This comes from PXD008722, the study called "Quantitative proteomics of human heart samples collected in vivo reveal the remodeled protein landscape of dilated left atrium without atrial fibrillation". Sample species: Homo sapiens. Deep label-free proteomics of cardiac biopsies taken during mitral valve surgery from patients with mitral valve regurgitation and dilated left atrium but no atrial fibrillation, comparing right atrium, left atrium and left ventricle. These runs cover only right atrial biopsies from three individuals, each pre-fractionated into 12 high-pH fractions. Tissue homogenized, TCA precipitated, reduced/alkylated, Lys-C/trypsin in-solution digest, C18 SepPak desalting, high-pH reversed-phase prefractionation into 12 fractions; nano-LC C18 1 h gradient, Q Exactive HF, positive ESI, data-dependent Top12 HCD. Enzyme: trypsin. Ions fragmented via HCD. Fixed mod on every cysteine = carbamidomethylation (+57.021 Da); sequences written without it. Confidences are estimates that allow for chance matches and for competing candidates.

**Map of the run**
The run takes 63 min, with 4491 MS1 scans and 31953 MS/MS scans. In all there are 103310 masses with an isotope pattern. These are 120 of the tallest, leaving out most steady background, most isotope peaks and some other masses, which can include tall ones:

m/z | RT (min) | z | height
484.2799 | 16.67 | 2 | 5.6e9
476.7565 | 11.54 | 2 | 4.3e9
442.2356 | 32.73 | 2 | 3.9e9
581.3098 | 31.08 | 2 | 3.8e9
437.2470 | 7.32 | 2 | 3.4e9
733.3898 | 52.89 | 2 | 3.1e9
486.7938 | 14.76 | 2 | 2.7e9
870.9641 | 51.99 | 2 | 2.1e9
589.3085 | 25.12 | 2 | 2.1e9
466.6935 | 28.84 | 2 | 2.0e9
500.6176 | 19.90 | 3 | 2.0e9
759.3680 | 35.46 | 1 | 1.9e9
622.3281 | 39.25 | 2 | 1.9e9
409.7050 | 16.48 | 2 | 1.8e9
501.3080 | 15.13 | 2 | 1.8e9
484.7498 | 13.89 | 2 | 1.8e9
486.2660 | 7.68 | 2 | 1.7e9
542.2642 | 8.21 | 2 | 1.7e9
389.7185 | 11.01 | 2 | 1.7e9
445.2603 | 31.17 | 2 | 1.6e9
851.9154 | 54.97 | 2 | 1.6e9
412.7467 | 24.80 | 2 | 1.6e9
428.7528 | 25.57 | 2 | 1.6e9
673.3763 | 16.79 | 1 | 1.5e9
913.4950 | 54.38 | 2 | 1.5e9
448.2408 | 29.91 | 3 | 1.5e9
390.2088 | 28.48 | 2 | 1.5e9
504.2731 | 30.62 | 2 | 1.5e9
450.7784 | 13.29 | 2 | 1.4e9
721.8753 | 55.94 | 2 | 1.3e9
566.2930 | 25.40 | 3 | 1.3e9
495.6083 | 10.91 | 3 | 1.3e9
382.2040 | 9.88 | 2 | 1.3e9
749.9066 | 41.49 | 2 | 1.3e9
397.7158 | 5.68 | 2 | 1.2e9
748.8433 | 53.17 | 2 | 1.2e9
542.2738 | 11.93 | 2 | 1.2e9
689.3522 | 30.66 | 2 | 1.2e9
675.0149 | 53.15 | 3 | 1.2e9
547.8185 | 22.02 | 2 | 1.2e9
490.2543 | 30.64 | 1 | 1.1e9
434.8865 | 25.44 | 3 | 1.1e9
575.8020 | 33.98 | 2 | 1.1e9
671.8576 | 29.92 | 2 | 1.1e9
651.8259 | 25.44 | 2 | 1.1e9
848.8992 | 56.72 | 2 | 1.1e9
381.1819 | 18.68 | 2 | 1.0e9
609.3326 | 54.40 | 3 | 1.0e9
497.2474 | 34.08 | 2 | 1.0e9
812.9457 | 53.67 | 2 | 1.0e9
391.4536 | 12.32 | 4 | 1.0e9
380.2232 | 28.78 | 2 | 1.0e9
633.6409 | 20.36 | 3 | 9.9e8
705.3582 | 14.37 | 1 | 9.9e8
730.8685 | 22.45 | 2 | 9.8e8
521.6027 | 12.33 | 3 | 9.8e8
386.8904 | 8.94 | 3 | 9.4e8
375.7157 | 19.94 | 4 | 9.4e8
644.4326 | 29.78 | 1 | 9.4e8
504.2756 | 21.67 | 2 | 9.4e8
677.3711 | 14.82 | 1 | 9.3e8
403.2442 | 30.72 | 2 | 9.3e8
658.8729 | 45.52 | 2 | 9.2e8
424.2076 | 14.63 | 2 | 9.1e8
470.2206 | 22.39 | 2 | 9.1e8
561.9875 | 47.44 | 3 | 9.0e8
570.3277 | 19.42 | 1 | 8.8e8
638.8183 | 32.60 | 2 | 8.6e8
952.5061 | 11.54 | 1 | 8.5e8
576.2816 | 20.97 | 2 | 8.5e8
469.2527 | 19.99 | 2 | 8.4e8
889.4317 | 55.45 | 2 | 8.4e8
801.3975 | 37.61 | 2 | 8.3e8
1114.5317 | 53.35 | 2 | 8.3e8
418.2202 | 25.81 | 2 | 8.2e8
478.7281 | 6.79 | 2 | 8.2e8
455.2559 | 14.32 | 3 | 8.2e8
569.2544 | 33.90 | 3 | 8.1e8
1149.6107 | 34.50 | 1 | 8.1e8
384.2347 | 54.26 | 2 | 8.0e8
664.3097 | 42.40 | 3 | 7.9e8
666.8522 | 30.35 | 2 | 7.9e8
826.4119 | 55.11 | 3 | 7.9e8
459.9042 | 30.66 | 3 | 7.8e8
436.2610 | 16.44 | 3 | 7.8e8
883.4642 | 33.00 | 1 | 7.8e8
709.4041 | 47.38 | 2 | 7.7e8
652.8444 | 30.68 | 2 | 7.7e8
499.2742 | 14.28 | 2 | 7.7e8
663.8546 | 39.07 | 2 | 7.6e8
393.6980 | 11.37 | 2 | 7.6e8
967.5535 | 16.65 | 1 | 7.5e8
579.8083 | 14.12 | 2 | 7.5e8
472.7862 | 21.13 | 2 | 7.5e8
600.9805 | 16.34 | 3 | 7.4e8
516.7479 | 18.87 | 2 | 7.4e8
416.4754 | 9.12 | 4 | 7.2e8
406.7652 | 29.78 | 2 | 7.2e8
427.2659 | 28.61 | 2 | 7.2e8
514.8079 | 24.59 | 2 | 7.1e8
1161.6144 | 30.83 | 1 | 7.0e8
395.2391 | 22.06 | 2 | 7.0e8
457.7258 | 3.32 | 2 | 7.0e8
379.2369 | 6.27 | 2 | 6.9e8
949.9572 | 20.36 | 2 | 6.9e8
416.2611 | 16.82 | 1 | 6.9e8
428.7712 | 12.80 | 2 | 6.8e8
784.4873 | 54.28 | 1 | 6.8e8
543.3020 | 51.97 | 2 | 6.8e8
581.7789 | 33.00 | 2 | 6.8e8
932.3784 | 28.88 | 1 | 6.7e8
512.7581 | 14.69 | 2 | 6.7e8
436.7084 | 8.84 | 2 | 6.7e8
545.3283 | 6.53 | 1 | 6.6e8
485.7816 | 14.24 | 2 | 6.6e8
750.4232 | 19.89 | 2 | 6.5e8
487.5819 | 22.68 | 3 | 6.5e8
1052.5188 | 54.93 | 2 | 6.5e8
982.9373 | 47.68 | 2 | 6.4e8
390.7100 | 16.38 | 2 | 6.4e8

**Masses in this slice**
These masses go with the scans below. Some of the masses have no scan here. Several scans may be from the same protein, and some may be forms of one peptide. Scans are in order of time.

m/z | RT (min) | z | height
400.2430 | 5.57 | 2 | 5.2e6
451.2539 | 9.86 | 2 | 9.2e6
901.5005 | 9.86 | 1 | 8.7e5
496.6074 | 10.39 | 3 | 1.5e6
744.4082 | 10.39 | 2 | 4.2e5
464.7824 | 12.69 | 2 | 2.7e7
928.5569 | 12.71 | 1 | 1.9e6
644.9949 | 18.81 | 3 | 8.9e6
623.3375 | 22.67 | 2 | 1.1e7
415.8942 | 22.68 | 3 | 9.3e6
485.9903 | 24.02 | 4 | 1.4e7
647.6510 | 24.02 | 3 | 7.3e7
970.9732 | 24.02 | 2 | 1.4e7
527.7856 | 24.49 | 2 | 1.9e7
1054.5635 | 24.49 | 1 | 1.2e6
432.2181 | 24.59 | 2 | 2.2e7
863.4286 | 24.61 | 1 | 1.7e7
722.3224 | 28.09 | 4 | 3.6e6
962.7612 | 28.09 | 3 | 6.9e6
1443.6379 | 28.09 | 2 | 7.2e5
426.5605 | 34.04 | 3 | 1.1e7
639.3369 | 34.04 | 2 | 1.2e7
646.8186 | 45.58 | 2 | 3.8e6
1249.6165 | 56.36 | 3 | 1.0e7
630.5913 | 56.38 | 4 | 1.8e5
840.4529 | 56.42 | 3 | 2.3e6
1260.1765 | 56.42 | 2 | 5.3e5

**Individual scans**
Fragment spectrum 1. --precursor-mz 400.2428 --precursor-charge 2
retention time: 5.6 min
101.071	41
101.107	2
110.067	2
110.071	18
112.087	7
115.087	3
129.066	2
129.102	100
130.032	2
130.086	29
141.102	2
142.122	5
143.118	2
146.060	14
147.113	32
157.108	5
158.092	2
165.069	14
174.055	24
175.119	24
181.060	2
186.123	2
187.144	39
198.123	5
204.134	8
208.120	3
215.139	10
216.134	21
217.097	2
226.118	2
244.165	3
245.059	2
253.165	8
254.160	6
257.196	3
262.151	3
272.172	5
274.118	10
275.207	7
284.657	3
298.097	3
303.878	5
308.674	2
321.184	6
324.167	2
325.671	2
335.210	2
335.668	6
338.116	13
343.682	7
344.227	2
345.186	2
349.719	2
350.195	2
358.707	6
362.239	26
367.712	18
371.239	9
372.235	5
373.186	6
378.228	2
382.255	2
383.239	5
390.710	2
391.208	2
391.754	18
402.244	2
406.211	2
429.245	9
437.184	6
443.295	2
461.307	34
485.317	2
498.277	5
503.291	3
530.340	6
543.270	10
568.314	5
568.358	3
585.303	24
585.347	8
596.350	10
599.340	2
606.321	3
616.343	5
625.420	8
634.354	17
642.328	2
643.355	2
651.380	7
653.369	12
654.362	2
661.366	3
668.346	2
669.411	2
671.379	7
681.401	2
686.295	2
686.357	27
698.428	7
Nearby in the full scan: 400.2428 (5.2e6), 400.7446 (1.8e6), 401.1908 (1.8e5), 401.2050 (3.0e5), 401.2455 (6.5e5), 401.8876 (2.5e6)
Top candidate: TLRPQGK 35%
Peak assignments:
147.11 y1
204.13 y2
429.25 y4
585.35 y5
698.43 y6
349.72 y6++
215.14 b2
371.24 b3
596.35 b5
653.37 b6
129.10 y1-H2O
130.09 y1-NH3
186.12 y2-H2O
568.31 y5-NH3
681.40 y6-NH3
187.14 a2
568.36 a5
101.07 Imm-Q
101.11 Imm-K
112.09 Imm-R-NH3

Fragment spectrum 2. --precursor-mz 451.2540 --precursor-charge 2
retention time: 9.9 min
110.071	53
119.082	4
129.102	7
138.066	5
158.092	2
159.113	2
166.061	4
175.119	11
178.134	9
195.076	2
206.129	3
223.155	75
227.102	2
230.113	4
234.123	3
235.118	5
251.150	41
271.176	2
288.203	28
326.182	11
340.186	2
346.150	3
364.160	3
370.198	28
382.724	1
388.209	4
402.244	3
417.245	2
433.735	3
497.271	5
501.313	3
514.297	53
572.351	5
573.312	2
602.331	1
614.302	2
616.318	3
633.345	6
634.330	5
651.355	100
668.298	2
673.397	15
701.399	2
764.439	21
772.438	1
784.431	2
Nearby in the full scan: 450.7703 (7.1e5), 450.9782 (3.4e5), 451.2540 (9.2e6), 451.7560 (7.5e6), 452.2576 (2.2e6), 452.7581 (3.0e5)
Top candidate: HIHPELR 99%
Protein: Xin actin-binding repeat-containing protein 1 (XIRP1, Q702N8) (or a close relative)
Peak assignments:
175.12 y1
288.20 y2
417.25 y3
514.30 y4
651.36 y5
326.18 y5++
764.44 y6
382.72 y6++
251.15 b2
388.21 b3
614.30 b5
158.09 y1-NH3
271.18 y2-NH3
497.27 y4-NH3
633.35 y5-H2O
634.33 y5-NH3
370.20 b3-H2O
223.16 a2
227.10 int PE
235.12 int HP
340.19 int PEL
346.15 int HPE-H2O
364.16 int HPE
110.07 Imm-H
Likely also present: TQTAVVQR [z=2] - b2 230.11, y3 402.24, y4 501.31, y5 572.35, y6 673.40

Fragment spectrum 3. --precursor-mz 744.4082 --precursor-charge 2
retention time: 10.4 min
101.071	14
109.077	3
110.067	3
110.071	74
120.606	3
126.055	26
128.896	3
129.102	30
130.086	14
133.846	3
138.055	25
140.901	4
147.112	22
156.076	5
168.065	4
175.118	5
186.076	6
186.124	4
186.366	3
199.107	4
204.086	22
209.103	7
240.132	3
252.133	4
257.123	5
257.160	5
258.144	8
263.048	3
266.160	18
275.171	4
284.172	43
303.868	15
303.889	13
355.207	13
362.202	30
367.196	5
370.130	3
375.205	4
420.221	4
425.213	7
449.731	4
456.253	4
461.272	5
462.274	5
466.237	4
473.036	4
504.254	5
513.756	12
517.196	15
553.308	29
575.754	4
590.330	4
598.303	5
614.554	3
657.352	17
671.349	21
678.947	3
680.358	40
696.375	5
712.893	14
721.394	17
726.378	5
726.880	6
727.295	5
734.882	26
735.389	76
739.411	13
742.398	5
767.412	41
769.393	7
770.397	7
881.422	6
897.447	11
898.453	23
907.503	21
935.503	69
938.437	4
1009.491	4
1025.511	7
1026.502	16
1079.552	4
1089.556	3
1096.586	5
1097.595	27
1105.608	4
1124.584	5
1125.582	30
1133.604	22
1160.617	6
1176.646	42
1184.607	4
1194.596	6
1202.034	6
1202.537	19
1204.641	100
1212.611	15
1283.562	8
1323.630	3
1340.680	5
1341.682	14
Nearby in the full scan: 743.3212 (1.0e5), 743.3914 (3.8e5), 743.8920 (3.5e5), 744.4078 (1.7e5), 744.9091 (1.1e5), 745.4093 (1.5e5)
Top candidate: RGAPAAATAPAPTAHK 90%
Protein: Histone H1.10 (H1-10, Q92522)
Peak assignments:
147.11 y1
284.17 y2
355.21 y3
456.25 y4
553.31 y5
721.39 y7
696.38 b8
767.41 b9
935.50 b11
1133.60 b13
1204.64 b14
1341.68 b15
671.35 b15++
129.10 y1-H2O
130.09 y1-NH3
266.16 y2-H2O
1089.56 y12-NH3
657.35 y15-H2O++
375.21 b9-H2O++
907.50 a11
1105.61 a13
1176.65 a14
735.39 p-H2O++
199.11 int PT
209.10 int AH
240.13 int APA
367.20 int PAPT
110.07 Imm-H
Likely also present: QQRENIQQVSQK [z=2] - b2 257.12, y2 275.17, y3 362.20, y4 461.27, b6 769.39, b7 897.45, b8 1025.51

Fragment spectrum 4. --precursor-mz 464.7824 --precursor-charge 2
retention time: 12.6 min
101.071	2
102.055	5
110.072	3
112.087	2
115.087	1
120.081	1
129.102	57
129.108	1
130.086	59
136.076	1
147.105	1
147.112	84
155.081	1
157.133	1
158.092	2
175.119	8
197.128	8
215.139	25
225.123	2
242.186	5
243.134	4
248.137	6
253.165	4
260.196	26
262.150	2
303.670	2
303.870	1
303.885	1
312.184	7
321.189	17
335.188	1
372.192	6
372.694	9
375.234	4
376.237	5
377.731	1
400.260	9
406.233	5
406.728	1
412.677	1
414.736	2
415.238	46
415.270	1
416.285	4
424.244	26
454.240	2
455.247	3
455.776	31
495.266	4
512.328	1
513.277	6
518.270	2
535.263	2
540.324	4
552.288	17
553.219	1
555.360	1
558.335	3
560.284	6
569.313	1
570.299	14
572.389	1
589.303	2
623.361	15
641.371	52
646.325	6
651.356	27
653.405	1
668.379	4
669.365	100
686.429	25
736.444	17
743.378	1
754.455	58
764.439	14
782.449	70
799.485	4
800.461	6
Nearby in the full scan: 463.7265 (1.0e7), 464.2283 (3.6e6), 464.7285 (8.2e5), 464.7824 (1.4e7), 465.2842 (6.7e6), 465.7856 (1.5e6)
Top candidate: ELNRGVIK 99%
Protein: Heterochromatin protein 1-binding protein 3 (HP1BP3, Q5SSJ5)
Peak assignments:
147.11 y1
260.20 y2
416.29 y4
572.39 y5
686.43 y6
400.26 y7++
243.13 b2
513.28 b4
570.30 b5
669.37 b6
335.19 b6++
782.45 b7
129.10 y1-H2O
130.09 y1-NH3
242.19 y2-H2O
555.36 y5-NH3
225.12 b2-H2O
495.27 b4-H2O
248.14 b4-H2O++
552.29 b5-H2O
651.36 b6-H2O
764.44 b7-H2O
102.06 a1
215.14 a2
641.37 a6
754.46 a7
455.78 p-H2O++
112.09 Imm-R-NH3

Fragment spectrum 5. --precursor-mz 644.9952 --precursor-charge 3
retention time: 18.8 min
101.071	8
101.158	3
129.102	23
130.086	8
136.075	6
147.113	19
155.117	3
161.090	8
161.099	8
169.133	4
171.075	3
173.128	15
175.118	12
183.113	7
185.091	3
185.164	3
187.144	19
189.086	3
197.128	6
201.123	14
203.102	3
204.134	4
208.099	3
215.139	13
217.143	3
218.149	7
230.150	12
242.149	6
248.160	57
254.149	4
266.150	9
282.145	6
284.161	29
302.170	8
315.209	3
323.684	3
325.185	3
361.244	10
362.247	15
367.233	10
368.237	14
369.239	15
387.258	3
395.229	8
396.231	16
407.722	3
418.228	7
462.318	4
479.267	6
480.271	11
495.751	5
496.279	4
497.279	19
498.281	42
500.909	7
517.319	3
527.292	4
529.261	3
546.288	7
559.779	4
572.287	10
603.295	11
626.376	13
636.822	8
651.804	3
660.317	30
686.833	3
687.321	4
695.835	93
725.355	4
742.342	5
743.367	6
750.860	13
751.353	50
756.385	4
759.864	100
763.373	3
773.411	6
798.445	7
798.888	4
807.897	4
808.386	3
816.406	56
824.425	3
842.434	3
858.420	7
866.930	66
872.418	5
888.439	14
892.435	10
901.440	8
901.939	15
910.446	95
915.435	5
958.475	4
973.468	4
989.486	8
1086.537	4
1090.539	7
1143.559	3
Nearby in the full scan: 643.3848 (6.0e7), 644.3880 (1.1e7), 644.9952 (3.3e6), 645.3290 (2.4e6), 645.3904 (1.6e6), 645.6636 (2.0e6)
Top candidate: ISTLQANSQTQDESVRR 99%
Protein: FH1/FH2 domain-containing protein 3 (FHOD3, Q2V2M9)
Peak assignments:
175.12 y1
517.32 y4
323.68 y5++
495.75 y8++
559.78 y9++
603.30 y10++
660.32 y11++
695.84 y12++
759.86 y13++
816.41 y14++
866.93 y15++
910.45 y16++
201.12 b2
302.17 b3
872.42 y7-NH3
973.47 y8-NH3
651.80 y11-NH3++
686.83 y12-H2O++
687.32 y12-NH3++
750.86 y13-H2O++
751.35 y13-NH3++
807.90 y14-NH3++
858.42 y15-NH3++
901.44 y16-H2O++
901.94 y16-NH3++
183.11 b2-H2O
284.16 b3-H2O
173.13 a2
161.09 int ST-CO
171.08 int ST-H2O
187.14 int TL-CO
189.09 int ST
197.13 int TL-H2O
215.14 int TL
242.15 int LQ
101.07 Imm-Q

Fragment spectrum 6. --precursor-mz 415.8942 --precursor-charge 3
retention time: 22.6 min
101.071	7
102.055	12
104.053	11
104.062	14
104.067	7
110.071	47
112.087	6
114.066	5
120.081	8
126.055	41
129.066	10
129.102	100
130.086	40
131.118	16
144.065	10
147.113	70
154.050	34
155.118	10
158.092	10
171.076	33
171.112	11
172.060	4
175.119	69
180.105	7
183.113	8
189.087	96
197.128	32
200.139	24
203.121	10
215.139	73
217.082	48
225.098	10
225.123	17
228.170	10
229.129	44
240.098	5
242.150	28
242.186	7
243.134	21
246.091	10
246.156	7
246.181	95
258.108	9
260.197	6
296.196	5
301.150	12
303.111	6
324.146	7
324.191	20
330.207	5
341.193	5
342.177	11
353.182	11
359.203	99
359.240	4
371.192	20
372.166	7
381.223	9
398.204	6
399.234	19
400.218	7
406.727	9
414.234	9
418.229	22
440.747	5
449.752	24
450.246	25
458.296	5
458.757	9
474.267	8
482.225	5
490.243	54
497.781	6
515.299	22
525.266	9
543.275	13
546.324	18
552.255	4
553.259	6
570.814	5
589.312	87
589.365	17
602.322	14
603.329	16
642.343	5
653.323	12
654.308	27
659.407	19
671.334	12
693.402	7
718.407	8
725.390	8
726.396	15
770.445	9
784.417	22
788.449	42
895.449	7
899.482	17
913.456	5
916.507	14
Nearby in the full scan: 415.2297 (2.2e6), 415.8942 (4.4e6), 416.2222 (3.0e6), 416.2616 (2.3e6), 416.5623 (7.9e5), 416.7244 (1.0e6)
Top candidate: SEIQELKGDVK 99%
Protein: Xin actin-binding repeat-containing protein 1 (XIRP1, Q702N8)
Peak assignments:
147.11 y1
246.18 y2
418.23 y4
546.32 y5
659.41 y6
330.21 y6++
788.45 y7
916.51 y8
458.76 y8++
515.30 y9++
217.08 b2
129.10 y1-H2O
130.09 y1-NH3
228.17 y2-H2O
400.22 y4-H2O
770.45 y7-H2O
899.48 y8-NH3
449.75 y8-H2O++
450.25 y8-NH3++
570.81 y10-H2O++
189.09 a2
301.15 int KGD
353.18 int EIQ-H2O
371.19 int EIQ
414.23 int LKGD
101.07 Imm-Q
102.06 Imm-E

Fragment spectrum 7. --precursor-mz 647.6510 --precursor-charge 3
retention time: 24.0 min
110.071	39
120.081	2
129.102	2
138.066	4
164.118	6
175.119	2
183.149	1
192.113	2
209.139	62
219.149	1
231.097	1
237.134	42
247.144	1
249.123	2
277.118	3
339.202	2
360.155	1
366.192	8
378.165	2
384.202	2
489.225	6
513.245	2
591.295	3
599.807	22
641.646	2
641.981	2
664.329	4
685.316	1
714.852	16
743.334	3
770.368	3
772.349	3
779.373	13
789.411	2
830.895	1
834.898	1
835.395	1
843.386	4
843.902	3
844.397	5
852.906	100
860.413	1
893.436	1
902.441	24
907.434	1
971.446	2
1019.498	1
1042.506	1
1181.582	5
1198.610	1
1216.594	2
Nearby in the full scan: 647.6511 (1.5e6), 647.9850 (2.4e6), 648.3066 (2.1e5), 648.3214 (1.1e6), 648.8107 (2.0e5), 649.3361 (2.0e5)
Top candidate: HVFETEPLQASGRPCGR 99%
Protein: Xin actin-binding repeat-containing protein 1 (XIRP1, Q702N8)
Peak assignments:
175.12 y1
489.23 y4
860.41 y8
1198.61 y11
599.81 y11++
664.33 y12++
714.85 y13++
779.37 y14++
852.91 y15++
902.44 y16++
237.13 b2
384.20 b3
513.25 b4
743.33 b6
685.32 y6-NH3
772.35 y7-NH3
843.39 y8-NH3
971.45 y9-NH3
1181.58 y11-NH3
591.30 y11-NH3++
770.37 y14-H2O++
843.90 y15-H2O++
844.40 y15-NH3++
893.44 y16-H2O++
366.19 b3-H2O
209.14 a2
641.65 p-H2O+++
641.98 p-NH3+++
219.15 int VF-CO
231.10 int ET
247.14 int VF
249.12 int FE-CO
277.12 int FE
339.20 int PLQ
360.16 int FET-H2O
378.17 int FET
110.07 Imm-H
120.08 Imm-F

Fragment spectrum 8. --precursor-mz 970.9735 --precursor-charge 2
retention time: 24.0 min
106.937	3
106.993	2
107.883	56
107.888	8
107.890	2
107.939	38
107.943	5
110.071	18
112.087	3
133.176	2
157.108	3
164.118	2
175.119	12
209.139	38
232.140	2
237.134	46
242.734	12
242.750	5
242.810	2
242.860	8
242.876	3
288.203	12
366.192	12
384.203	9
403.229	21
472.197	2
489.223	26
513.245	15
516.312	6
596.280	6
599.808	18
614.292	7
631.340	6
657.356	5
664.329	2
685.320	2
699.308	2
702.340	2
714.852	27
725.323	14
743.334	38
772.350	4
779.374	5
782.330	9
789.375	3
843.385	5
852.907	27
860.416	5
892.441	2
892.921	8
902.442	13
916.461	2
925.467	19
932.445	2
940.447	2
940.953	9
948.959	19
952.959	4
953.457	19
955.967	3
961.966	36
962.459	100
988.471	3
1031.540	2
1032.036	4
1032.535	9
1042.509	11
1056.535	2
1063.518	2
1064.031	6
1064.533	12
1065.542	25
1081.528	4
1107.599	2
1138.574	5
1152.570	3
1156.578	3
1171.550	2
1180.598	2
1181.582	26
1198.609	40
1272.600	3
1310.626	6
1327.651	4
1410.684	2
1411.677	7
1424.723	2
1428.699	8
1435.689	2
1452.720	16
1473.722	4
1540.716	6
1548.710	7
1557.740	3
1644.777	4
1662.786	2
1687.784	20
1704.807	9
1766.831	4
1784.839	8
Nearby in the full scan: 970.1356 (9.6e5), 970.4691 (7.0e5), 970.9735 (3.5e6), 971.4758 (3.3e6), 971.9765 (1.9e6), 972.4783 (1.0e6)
Same neutral mass as scan 7, at another charge and at about the same time. Recurring here: that scan's y8, y11, y11++, y12++, y13++, y14++, y15++ and y16++.
Top candidate: HVFETEPLQASGRPCGR 99%
Protein: Xin actin-binding repeat-containing protein 1 (XIRP1, Q702N8)
Peak assignments:
175.12 y1
232.14 y2
489.22 y4
702.34 y6
789.38 y7
860.42 y8
988.47 y9
1198.61 y11
599.81 y11++
1327.65 y12
664.33 y12++
1428.70 y13
714.85 y13++
1557.74 y14
779.37 y14++
1704.81 y15
852.91 y15++
902.44 y16++
237.13 b2
384.20 b3
513.25 b4
614.29 b5
743.33 b6
1081.53 b9
1152.57 b10
1452.72 b13
1766.83 b16
157.11 y1-H2O
472.20 y4-NH3
685.32 y6-NH3
772.35 y7-NH3
843.39 y8-NH3
1180.60 y11-H2O
1181.58 y11-NH3
1310.63 y12-NH3
1410.68 y13-H2O
1411.68 y13-NH3
1540.72 y14-NH3
1687.78 y15-NH3
366.19 b3-H2O
596.28 b5-H2O
725.32 b6-H2O
1063.52 b9-H2O
1435.69 b13-NH3
209.14 a2
1424.72 a13
961.97 p-H2O++
962.46 p-NH3++
110.07 Imm-H
112.09 Imm-R-NH3

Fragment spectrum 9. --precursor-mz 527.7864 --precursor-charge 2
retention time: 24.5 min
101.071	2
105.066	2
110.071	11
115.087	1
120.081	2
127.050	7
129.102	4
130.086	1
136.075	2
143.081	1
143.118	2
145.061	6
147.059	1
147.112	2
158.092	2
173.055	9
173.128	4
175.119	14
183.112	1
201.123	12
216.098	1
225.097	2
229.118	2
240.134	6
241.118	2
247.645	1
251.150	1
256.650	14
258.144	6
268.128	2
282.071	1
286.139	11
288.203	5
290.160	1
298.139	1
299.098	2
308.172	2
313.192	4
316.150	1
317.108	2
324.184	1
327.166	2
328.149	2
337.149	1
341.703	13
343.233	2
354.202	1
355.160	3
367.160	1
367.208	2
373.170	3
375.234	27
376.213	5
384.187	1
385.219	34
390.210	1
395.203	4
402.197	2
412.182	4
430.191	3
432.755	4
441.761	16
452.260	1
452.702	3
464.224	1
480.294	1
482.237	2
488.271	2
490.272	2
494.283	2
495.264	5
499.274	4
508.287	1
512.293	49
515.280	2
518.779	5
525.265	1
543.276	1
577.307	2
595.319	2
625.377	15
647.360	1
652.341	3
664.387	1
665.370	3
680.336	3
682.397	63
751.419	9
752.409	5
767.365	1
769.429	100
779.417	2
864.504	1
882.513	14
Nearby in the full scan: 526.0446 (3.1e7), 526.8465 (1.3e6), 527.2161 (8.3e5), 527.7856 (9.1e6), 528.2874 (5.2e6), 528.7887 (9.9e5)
Top candidate: GDLSGLHSLR 99%
Protein: Xin actin-binding repeat-containing protein 1 (XIRP1, Q702N8)
Peak assignments:
175.12 y1
288.20 y2
375.23 y3
512.29 y4
625.38 y5
313.19 y5++
682.40 y6
341.70 y6++
769.43 y7
385.22 y7++
882.51 y8
441.76 y8++
499.27 y9++
173.06 b2
286.14 b3
373.17 b4
430.19 b5
543.28 b6
680.34 b7
767.37 b8
384.19 b8++
158.09 y1-NH3
494.28 y4-H2O
495.26 y4-NH3
664.39 y6-H2O
665.37 y6-NH3
751.42 y7-H2O
752.41 y7-NH3
376.21 y7-H2O++
864.50 y8-H2O
432.76 y8-H2O++
490.27 y9-H2O++
268.13 b3-H2O
355.16 b4-H2O
412.18 b5-H2O
525.27 b6-H2O
145.06 a2
258.14 a3
402.20 a5
515.28 a6
652.34 a7
518.78 p-H2O++
173.13 int LS-CO
183.11 int LS-H2O
201.12 int LS
225.10 int HS
229.12 int DL
251.15 int LH
298.14 int DLS-H2O
308.17 int GLH
316.15 int DLS
395.20 int SGLH
110.07 Imm-H

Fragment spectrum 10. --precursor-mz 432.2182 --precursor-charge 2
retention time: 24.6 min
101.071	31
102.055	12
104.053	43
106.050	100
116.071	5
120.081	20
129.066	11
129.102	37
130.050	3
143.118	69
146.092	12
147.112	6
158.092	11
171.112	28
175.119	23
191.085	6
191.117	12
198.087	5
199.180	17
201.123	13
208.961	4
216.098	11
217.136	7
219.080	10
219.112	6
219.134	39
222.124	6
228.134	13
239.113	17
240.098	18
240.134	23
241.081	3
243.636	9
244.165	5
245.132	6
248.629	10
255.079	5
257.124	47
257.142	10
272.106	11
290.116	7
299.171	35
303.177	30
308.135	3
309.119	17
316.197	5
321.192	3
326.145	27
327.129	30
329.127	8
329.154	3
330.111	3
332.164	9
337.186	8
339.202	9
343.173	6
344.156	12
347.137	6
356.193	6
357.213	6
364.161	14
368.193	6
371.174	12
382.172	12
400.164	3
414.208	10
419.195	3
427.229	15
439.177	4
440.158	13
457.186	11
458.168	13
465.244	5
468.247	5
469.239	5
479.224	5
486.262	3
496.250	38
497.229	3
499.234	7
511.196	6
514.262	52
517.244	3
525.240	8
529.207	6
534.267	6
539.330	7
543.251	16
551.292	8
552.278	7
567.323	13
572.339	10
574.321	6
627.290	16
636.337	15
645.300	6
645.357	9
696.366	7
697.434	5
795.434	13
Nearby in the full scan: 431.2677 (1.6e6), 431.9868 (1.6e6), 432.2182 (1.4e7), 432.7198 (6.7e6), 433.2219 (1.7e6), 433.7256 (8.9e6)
Top candidate: AVQQSMLS 98%
Protein: Tax1-binding protein 3 (TAX1BP3, O14907)
Peak assignments:
106.05 y1
219.13 y2
171.11 b2
299.17 b3
427.23 b4
514.26 b5
645.30 b6
201.12 y2-H2O
332.16 y3-H2O
419.20 y4-H2O
496.25 b5-H2O
627.29 b6-H2O
143.12 a2
486.26 a5
326.15 int QQS-H2O
329.13 int QSM-H2O
344.16 int QQS
347.14 int QSM
356.19 int VQQ
101.07 Imm-Q
104.05 Imm-M

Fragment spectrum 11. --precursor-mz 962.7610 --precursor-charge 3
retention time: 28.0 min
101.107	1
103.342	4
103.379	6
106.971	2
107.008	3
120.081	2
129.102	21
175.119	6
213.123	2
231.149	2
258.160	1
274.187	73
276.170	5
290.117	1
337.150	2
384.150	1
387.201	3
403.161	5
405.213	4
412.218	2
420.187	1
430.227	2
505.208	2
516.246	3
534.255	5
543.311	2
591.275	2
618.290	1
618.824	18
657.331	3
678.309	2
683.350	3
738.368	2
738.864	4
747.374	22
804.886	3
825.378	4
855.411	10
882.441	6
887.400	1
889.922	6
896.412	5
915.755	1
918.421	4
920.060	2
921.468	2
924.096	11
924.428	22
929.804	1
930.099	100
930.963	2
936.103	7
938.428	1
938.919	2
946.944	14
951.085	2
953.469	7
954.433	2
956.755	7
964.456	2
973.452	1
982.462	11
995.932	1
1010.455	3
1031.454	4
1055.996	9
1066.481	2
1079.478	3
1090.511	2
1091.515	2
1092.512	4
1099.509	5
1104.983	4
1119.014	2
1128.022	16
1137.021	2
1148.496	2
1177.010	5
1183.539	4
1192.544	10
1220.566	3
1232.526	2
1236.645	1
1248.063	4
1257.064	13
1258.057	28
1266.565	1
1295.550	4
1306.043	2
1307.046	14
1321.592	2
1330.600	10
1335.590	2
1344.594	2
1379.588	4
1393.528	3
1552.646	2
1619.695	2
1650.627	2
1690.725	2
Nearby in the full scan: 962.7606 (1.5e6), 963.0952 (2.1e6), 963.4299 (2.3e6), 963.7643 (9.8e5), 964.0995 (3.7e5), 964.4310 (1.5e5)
Top candidate: KFEEGSFANS[Phospho]TDQEPTRPQPGGGDVR 98%
Protein: Xin actin-binding repeat-containing protein 1 (XIRP1, Q702N8)
Peak assignments:
175.12 y1
274.19 y2
657.33 y7
882.44 y9
1236.65 y12
618.82 y12++
683.35 y13++
747.37 y14++
804.89 y15++
855.41 y16++
938.92 y17++
995.93 y18++
1031.45 y19++
1104.98 y20++
1148.50 y21++
1177.01 y22++
1306.04 y24++
1379.59 y25++
920.06 y25+++
276.17 b2
405.21 b3
534.26 b4
591.28 b5
678.31 b6
825.38 b7
896.41 b8
1010.46 b9
1393.53 b12
1650.63 b14
1307.05 b24++
738.37 y14-H2O++
738.86 y14-NH3++
889.92 y17-H3PO4++
946.94 y18-H3PO4++
982.46 y19-H3PO4++
1056.00 y20-H3PO4++
1099.51 y21-H3PO4++
1128.02 y22-H3PO4++
1192.54 y23-H3PO4++
1232.53 y23-H2O++
1257.06 y24-H3PO4++
1330.60 y25-H3PO4++
258.16 b2-H2O
387.20 b3-H2O
516.25 b4-H2O
1079.48 b10-H3PO4
1295.55 b12-H3PO4
1552.65 b14-H3PO4
1066.48 b19-H3PO4++
1258.06 b24-H3PO4++
101.11 a1
930.10 p-H3PO4+++
956.76 p-H2O+++
384.15 int PGGGD
420.19 int SFAN
120.08 Imm-F

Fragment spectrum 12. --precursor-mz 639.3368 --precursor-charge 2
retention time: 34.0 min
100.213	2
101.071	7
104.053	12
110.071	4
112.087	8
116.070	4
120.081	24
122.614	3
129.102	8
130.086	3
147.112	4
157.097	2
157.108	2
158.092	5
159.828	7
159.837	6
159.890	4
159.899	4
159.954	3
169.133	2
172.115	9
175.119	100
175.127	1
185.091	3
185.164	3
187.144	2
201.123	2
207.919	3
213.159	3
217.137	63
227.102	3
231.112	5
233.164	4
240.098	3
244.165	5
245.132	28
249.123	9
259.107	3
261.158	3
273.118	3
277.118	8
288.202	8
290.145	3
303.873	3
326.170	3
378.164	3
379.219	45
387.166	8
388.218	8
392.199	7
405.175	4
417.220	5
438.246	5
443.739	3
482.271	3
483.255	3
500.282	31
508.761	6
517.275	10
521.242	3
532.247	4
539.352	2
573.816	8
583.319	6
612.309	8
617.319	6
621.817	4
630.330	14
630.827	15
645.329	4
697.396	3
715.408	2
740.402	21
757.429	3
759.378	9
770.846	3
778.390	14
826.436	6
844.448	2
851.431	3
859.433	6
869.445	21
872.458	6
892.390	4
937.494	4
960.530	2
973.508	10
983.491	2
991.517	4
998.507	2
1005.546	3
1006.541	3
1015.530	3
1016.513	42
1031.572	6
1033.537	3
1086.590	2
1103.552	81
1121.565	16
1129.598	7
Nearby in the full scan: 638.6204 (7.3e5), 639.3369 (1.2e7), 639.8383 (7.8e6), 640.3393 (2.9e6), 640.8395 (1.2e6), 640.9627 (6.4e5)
Top candidate: MLFETRPLDR 99%
Protein: Xin actin-binding repeat-containing protein 1 (XIRP1, Q702N8)
Peak assignments:
175.12 y1
290.15 y2
500.28 y4
757.43 y6
379.22 y6++
443.74 y7++
1033.54 y8
517.28 y8++
573.82 y9++
245.13 b2
392.20 b3
521.24 b4
778.39 b6
1103.55 b9
157.11 y1-H2O
158.09 y1-NH3
273.12 y2-NH3
482.27 y4-H2O
483.26 y4-NH3
740.40 y6-NH3
869.45 y7-NH3
1015.53 y8-H2O
1016.51 y8-NH3
508.76 y8-NH3++
1129.60 y9-NH3
217.14 a2
630.33 p-H2O++
630.83 p-NH3++
233.16 int LF-CO
249.12 int FE-CO
259.11 int FE-H2O
261.16 int LF
277.12 int FE
326.17 int PLD
378.16 int FET
104.05 Imm-M
112.09 Imm-R-NH3
120.08 Imm-F

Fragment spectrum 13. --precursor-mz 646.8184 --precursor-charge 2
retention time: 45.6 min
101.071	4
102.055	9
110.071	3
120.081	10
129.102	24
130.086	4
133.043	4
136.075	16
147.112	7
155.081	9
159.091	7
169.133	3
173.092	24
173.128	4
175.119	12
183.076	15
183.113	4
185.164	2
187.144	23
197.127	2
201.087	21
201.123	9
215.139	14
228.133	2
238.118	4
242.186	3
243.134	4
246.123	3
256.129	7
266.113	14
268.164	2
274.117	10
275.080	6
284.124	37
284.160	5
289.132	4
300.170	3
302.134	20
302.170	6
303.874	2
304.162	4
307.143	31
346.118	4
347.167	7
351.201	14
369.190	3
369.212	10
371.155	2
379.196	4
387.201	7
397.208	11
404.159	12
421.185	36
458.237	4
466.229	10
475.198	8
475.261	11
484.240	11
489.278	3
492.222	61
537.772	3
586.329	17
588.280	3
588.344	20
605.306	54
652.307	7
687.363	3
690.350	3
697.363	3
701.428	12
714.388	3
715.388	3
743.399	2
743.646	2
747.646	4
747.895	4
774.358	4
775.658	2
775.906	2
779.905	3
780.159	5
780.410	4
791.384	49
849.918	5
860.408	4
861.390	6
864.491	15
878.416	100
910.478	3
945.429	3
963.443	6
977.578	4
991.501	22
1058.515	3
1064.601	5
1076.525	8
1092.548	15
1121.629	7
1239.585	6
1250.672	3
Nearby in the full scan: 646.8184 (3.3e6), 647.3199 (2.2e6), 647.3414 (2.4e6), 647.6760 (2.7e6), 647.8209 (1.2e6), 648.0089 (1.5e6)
Top candidate: EATLSWLANCK 99%
Protein: Protein furry homolog (FRY, Q5TBA9)
Peak assignments:
147.11 y1
307.14 y2
421.19 y3
492.22 y4
605.31 y5
791.38 y6
878.42 y7
991.50 y8
1092.55 y9
201.09 b2
302.13 b3
129.10 y1-H2O
130.09 y1-NH3
289.13 y2-H2O
404.16 y3-NH3
475.20 y4-NH3
588.28 y5-NH3
774.36 y6-NH3
860.41 y7-H2O
861.39 y7-NH3
537.77 y9-H2O++
183.08 b2-H2O
284.12 b3-H2O
397.21 b4-H2O
484.24 b5-H2O
102.06 a1
173.09 a2
173.13 int LS-CO
183.11 int LS-H2O
187.14 int TL-CO
197.13 int TL-H2O
201.12 int LS
215.14 int TL
246.12 int SW-CO
274.12 int SW
275.08 int NC
284.16 int TLS-H2O
300.17 int WL
302.17 int TLS
346.12 int ANC
369.19 int LSW-H2O
387.20 int LSW
458.24 int SWLA
133.04 Imm-C(cam)
159.09 Imm-W
Likely also present: KLGFDEEGSLYILKGDR [z=3] - y1 175.12, b2 242.19, y3 347.17, y4 475.26, y5 588.34, y6 701.43, y7 864.49, b9 963.44, y8 977.58, y9 1064.60, b10 1076.53, y10 1121.63, b11 1239.59, y11 1250.67

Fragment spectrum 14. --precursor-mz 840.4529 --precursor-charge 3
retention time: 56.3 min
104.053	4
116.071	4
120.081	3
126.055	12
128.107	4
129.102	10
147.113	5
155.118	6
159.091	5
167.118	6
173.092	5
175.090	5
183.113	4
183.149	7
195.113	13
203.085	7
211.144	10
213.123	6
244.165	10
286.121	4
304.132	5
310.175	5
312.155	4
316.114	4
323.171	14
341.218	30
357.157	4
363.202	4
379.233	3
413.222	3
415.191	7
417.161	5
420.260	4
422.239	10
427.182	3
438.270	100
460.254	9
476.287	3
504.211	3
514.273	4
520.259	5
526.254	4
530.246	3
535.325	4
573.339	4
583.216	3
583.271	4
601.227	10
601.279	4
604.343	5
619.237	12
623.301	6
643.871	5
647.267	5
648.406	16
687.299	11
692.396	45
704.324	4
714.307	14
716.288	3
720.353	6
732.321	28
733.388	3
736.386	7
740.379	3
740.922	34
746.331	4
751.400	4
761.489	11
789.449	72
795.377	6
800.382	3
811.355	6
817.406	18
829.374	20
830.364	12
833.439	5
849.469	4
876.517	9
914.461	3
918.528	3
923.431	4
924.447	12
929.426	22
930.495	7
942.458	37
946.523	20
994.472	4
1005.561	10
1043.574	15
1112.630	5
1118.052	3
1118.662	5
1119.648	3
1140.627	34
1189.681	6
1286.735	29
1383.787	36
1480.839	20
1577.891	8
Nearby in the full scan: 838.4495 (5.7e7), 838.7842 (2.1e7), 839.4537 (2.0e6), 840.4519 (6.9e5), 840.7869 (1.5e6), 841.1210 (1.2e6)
Top candidate: MATAEDLPLPPPPALEDLPLPPPK 99%
Protein: Xin actin-binding repeat-containing protein 1 (XIRP1, Q702N8)
Peak assignments:
147.11 y1
244.17 y2
341.22 y3
438.27 y4
648.41 y6
761.49 y7
876.52 y8
1005.56 y9
1189.68 y11
1286.74 y12
643.87 y12++
1383.79 y13
692.40 y13++
1480.84 y14
740.92 y14++
1577.89 y15
789.45 y15++
203.09 b2
304.13 b3
504.21 b5
619.24 b6
732.32 b7
829.37 b8
942.46 b9
129.10 y1-H2O
420.26 y4-H2O
286.12 b3-H2O
357.16 b4-H2O
601.23 b6-H2O
714.31 b7-H2O
924.45 b9-H2O
175.09 a2
704.32 a7
914.46 a9
167.12 int PP-CO
173.09 int AT
183.15 int LP-CO
195.11 int PP
211.14 int LP
316.11 int AED
363.20 int PPPA
379.23 int PPAL
417.16 int TAED
460.25 int PPPPA
476.29 int PPPAL
526.25 int PALED
573.34 int PPPPAL
623.30 int PPALED
104.05 Imm-M

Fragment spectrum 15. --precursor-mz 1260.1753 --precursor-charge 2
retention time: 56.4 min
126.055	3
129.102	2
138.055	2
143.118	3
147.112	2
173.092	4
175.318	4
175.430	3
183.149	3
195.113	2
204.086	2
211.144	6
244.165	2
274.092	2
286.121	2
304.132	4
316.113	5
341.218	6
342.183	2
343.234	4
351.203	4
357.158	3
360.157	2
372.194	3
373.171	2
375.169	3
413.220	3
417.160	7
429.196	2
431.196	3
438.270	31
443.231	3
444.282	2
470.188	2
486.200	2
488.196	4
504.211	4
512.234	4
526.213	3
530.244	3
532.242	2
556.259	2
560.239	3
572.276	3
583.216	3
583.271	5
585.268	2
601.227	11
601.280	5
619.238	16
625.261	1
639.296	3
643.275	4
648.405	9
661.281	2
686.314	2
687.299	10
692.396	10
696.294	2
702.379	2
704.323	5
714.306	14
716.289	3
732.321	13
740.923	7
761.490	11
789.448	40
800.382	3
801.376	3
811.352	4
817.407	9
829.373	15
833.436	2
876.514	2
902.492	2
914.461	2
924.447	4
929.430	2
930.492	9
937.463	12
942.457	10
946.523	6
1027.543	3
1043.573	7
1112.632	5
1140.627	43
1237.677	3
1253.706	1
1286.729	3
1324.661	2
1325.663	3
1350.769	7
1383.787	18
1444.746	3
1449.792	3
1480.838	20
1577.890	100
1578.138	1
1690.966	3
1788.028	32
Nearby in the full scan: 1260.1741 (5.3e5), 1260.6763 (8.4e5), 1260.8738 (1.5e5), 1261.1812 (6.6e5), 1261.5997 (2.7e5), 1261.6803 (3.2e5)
The same neutral mass as scan 14, in a different charge state and at about the same time. Recurring here: that scan's y8, y12, y13, y13++, y14, y14++, y15 and y15++.
Top candidate: MATAEDLPLPPPPALEDLPLPPPK 99%
Protein: Xin actin-binding repeat-containing protein 1 (XIRP1, Q702N8)
Peak assignments:
147.11 y1
244.17 y2
341.22 y3
438.27 y4
648.41 y6
761.49 y7
876.51 y8
1286.73 y12
1383.79 y13
692.40 y13++
1480.84 y14
740.92 y14++
1577.89 y15
789.45 y15++
1690.97 y16
1788.03 y17
304.13 b3
375.17 b4
504.21 b5
619.24 b6
732.32 b7
829.37 b8
942.46 b9
129.10 y1-H2O
286.12 b3-H2O
357.16 b4-H2O
486.20 b5-H2O
601.23 b6-H2O
714.31 b7-H2O
924.45 b9-H2O
704.32 a7
801.38 a8
914.46 a9
173.09 int AT
183.15 int LP-CO
195.11 int PP
211.14 int LP
316.11 int AED
373.17 int ATAE
417.16 int TAED
429.20 int AEDL

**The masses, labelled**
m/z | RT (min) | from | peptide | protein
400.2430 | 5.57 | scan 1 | TLRPQGK (only a guess) | -
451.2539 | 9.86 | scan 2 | HIHPELR | XIRP1 (or a close relative)
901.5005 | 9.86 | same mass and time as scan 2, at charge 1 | HIHPELR | XIRP1 (or a close relative)
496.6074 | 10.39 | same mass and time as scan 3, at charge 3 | RGAPAAATAPAPTAHK | H1-10
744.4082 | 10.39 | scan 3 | RGAPAAATAPAPTAHK | H1-10
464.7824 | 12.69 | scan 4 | ELNRGVIK | HP1BP3
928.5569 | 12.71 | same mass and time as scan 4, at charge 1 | ELNRGVIK | HP1BP3
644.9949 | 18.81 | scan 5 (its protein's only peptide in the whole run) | ISTLQANSQTQDESVRR | FHOD3 (rests on one peptide)
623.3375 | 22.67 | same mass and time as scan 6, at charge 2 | SEIQELKGDVK | XIRP1
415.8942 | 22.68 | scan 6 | SEIQELKGDVK | XIRP1
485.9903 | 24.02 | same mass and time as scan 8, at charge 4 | HVFETEPLQASGRPCGR | XIRP1
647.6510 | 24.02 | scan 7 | HVFETEPLQASGRPCGR | XIRP1
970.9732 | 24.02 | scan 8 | HVFETEPLQASGRPCGR | XIRP1
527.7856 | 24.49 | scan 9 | GDLSGLHSLR | XIRP1
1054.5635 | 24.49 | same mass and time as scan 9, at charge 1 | GDLSGLHSLR | XIRP1
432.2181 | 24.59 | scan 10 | AVQQSMLS | TAX1BP3
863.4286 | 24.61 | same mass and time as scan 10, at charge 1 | AVQQSMLS | TAX1BP3
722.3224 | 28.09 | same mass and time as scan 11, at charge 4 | KFEEGSFANS[Phospho]TDQEPTRPQPGGGDVR | XIRP1
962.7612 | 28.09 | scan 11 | KFEEGSFANS[Phospho]TDQEPTRPQPGGGDVR | XIRP1
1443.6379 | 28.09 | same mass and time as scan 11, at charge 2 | KFEEGSFANS[Phospho]TDQEPTRPQPGGGDVR | XIRP1
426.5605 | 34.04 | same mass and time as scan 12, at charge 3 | MLFETRPLDR | XIRP1
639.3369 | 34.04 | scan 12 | MLFETRPLDR | XIRP1
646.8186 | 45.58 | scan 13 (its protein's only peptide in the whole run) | EATLSWLANCK | FRY (rests on one peptide)
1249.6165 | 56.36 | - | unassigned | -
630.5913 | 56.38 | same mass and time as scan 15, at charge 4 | MATAEDLPLPPPPALEDLPLPPPK | XIRP1
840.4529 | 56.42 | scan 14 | MATAEDLPLPPPPALEDLPLPPPK | XIRP1
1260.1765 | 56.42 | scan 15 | MATAEDLPLPPPPALEDLPLPPPK | XIRP1

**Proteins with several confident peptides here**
- Scans 2, 6, 7, 8, 9, 11, 12, 14 and 15: 7 peptides of Xin actin-binding repeat-containing protein 1 (XIRP1, Q702N8). These scans cover residues 16-39, 60-66, 129-154, 193-202, 219-229, 661-677 and 936-945 of its 1843 residues. 1 of the peptides could also come from a close relative.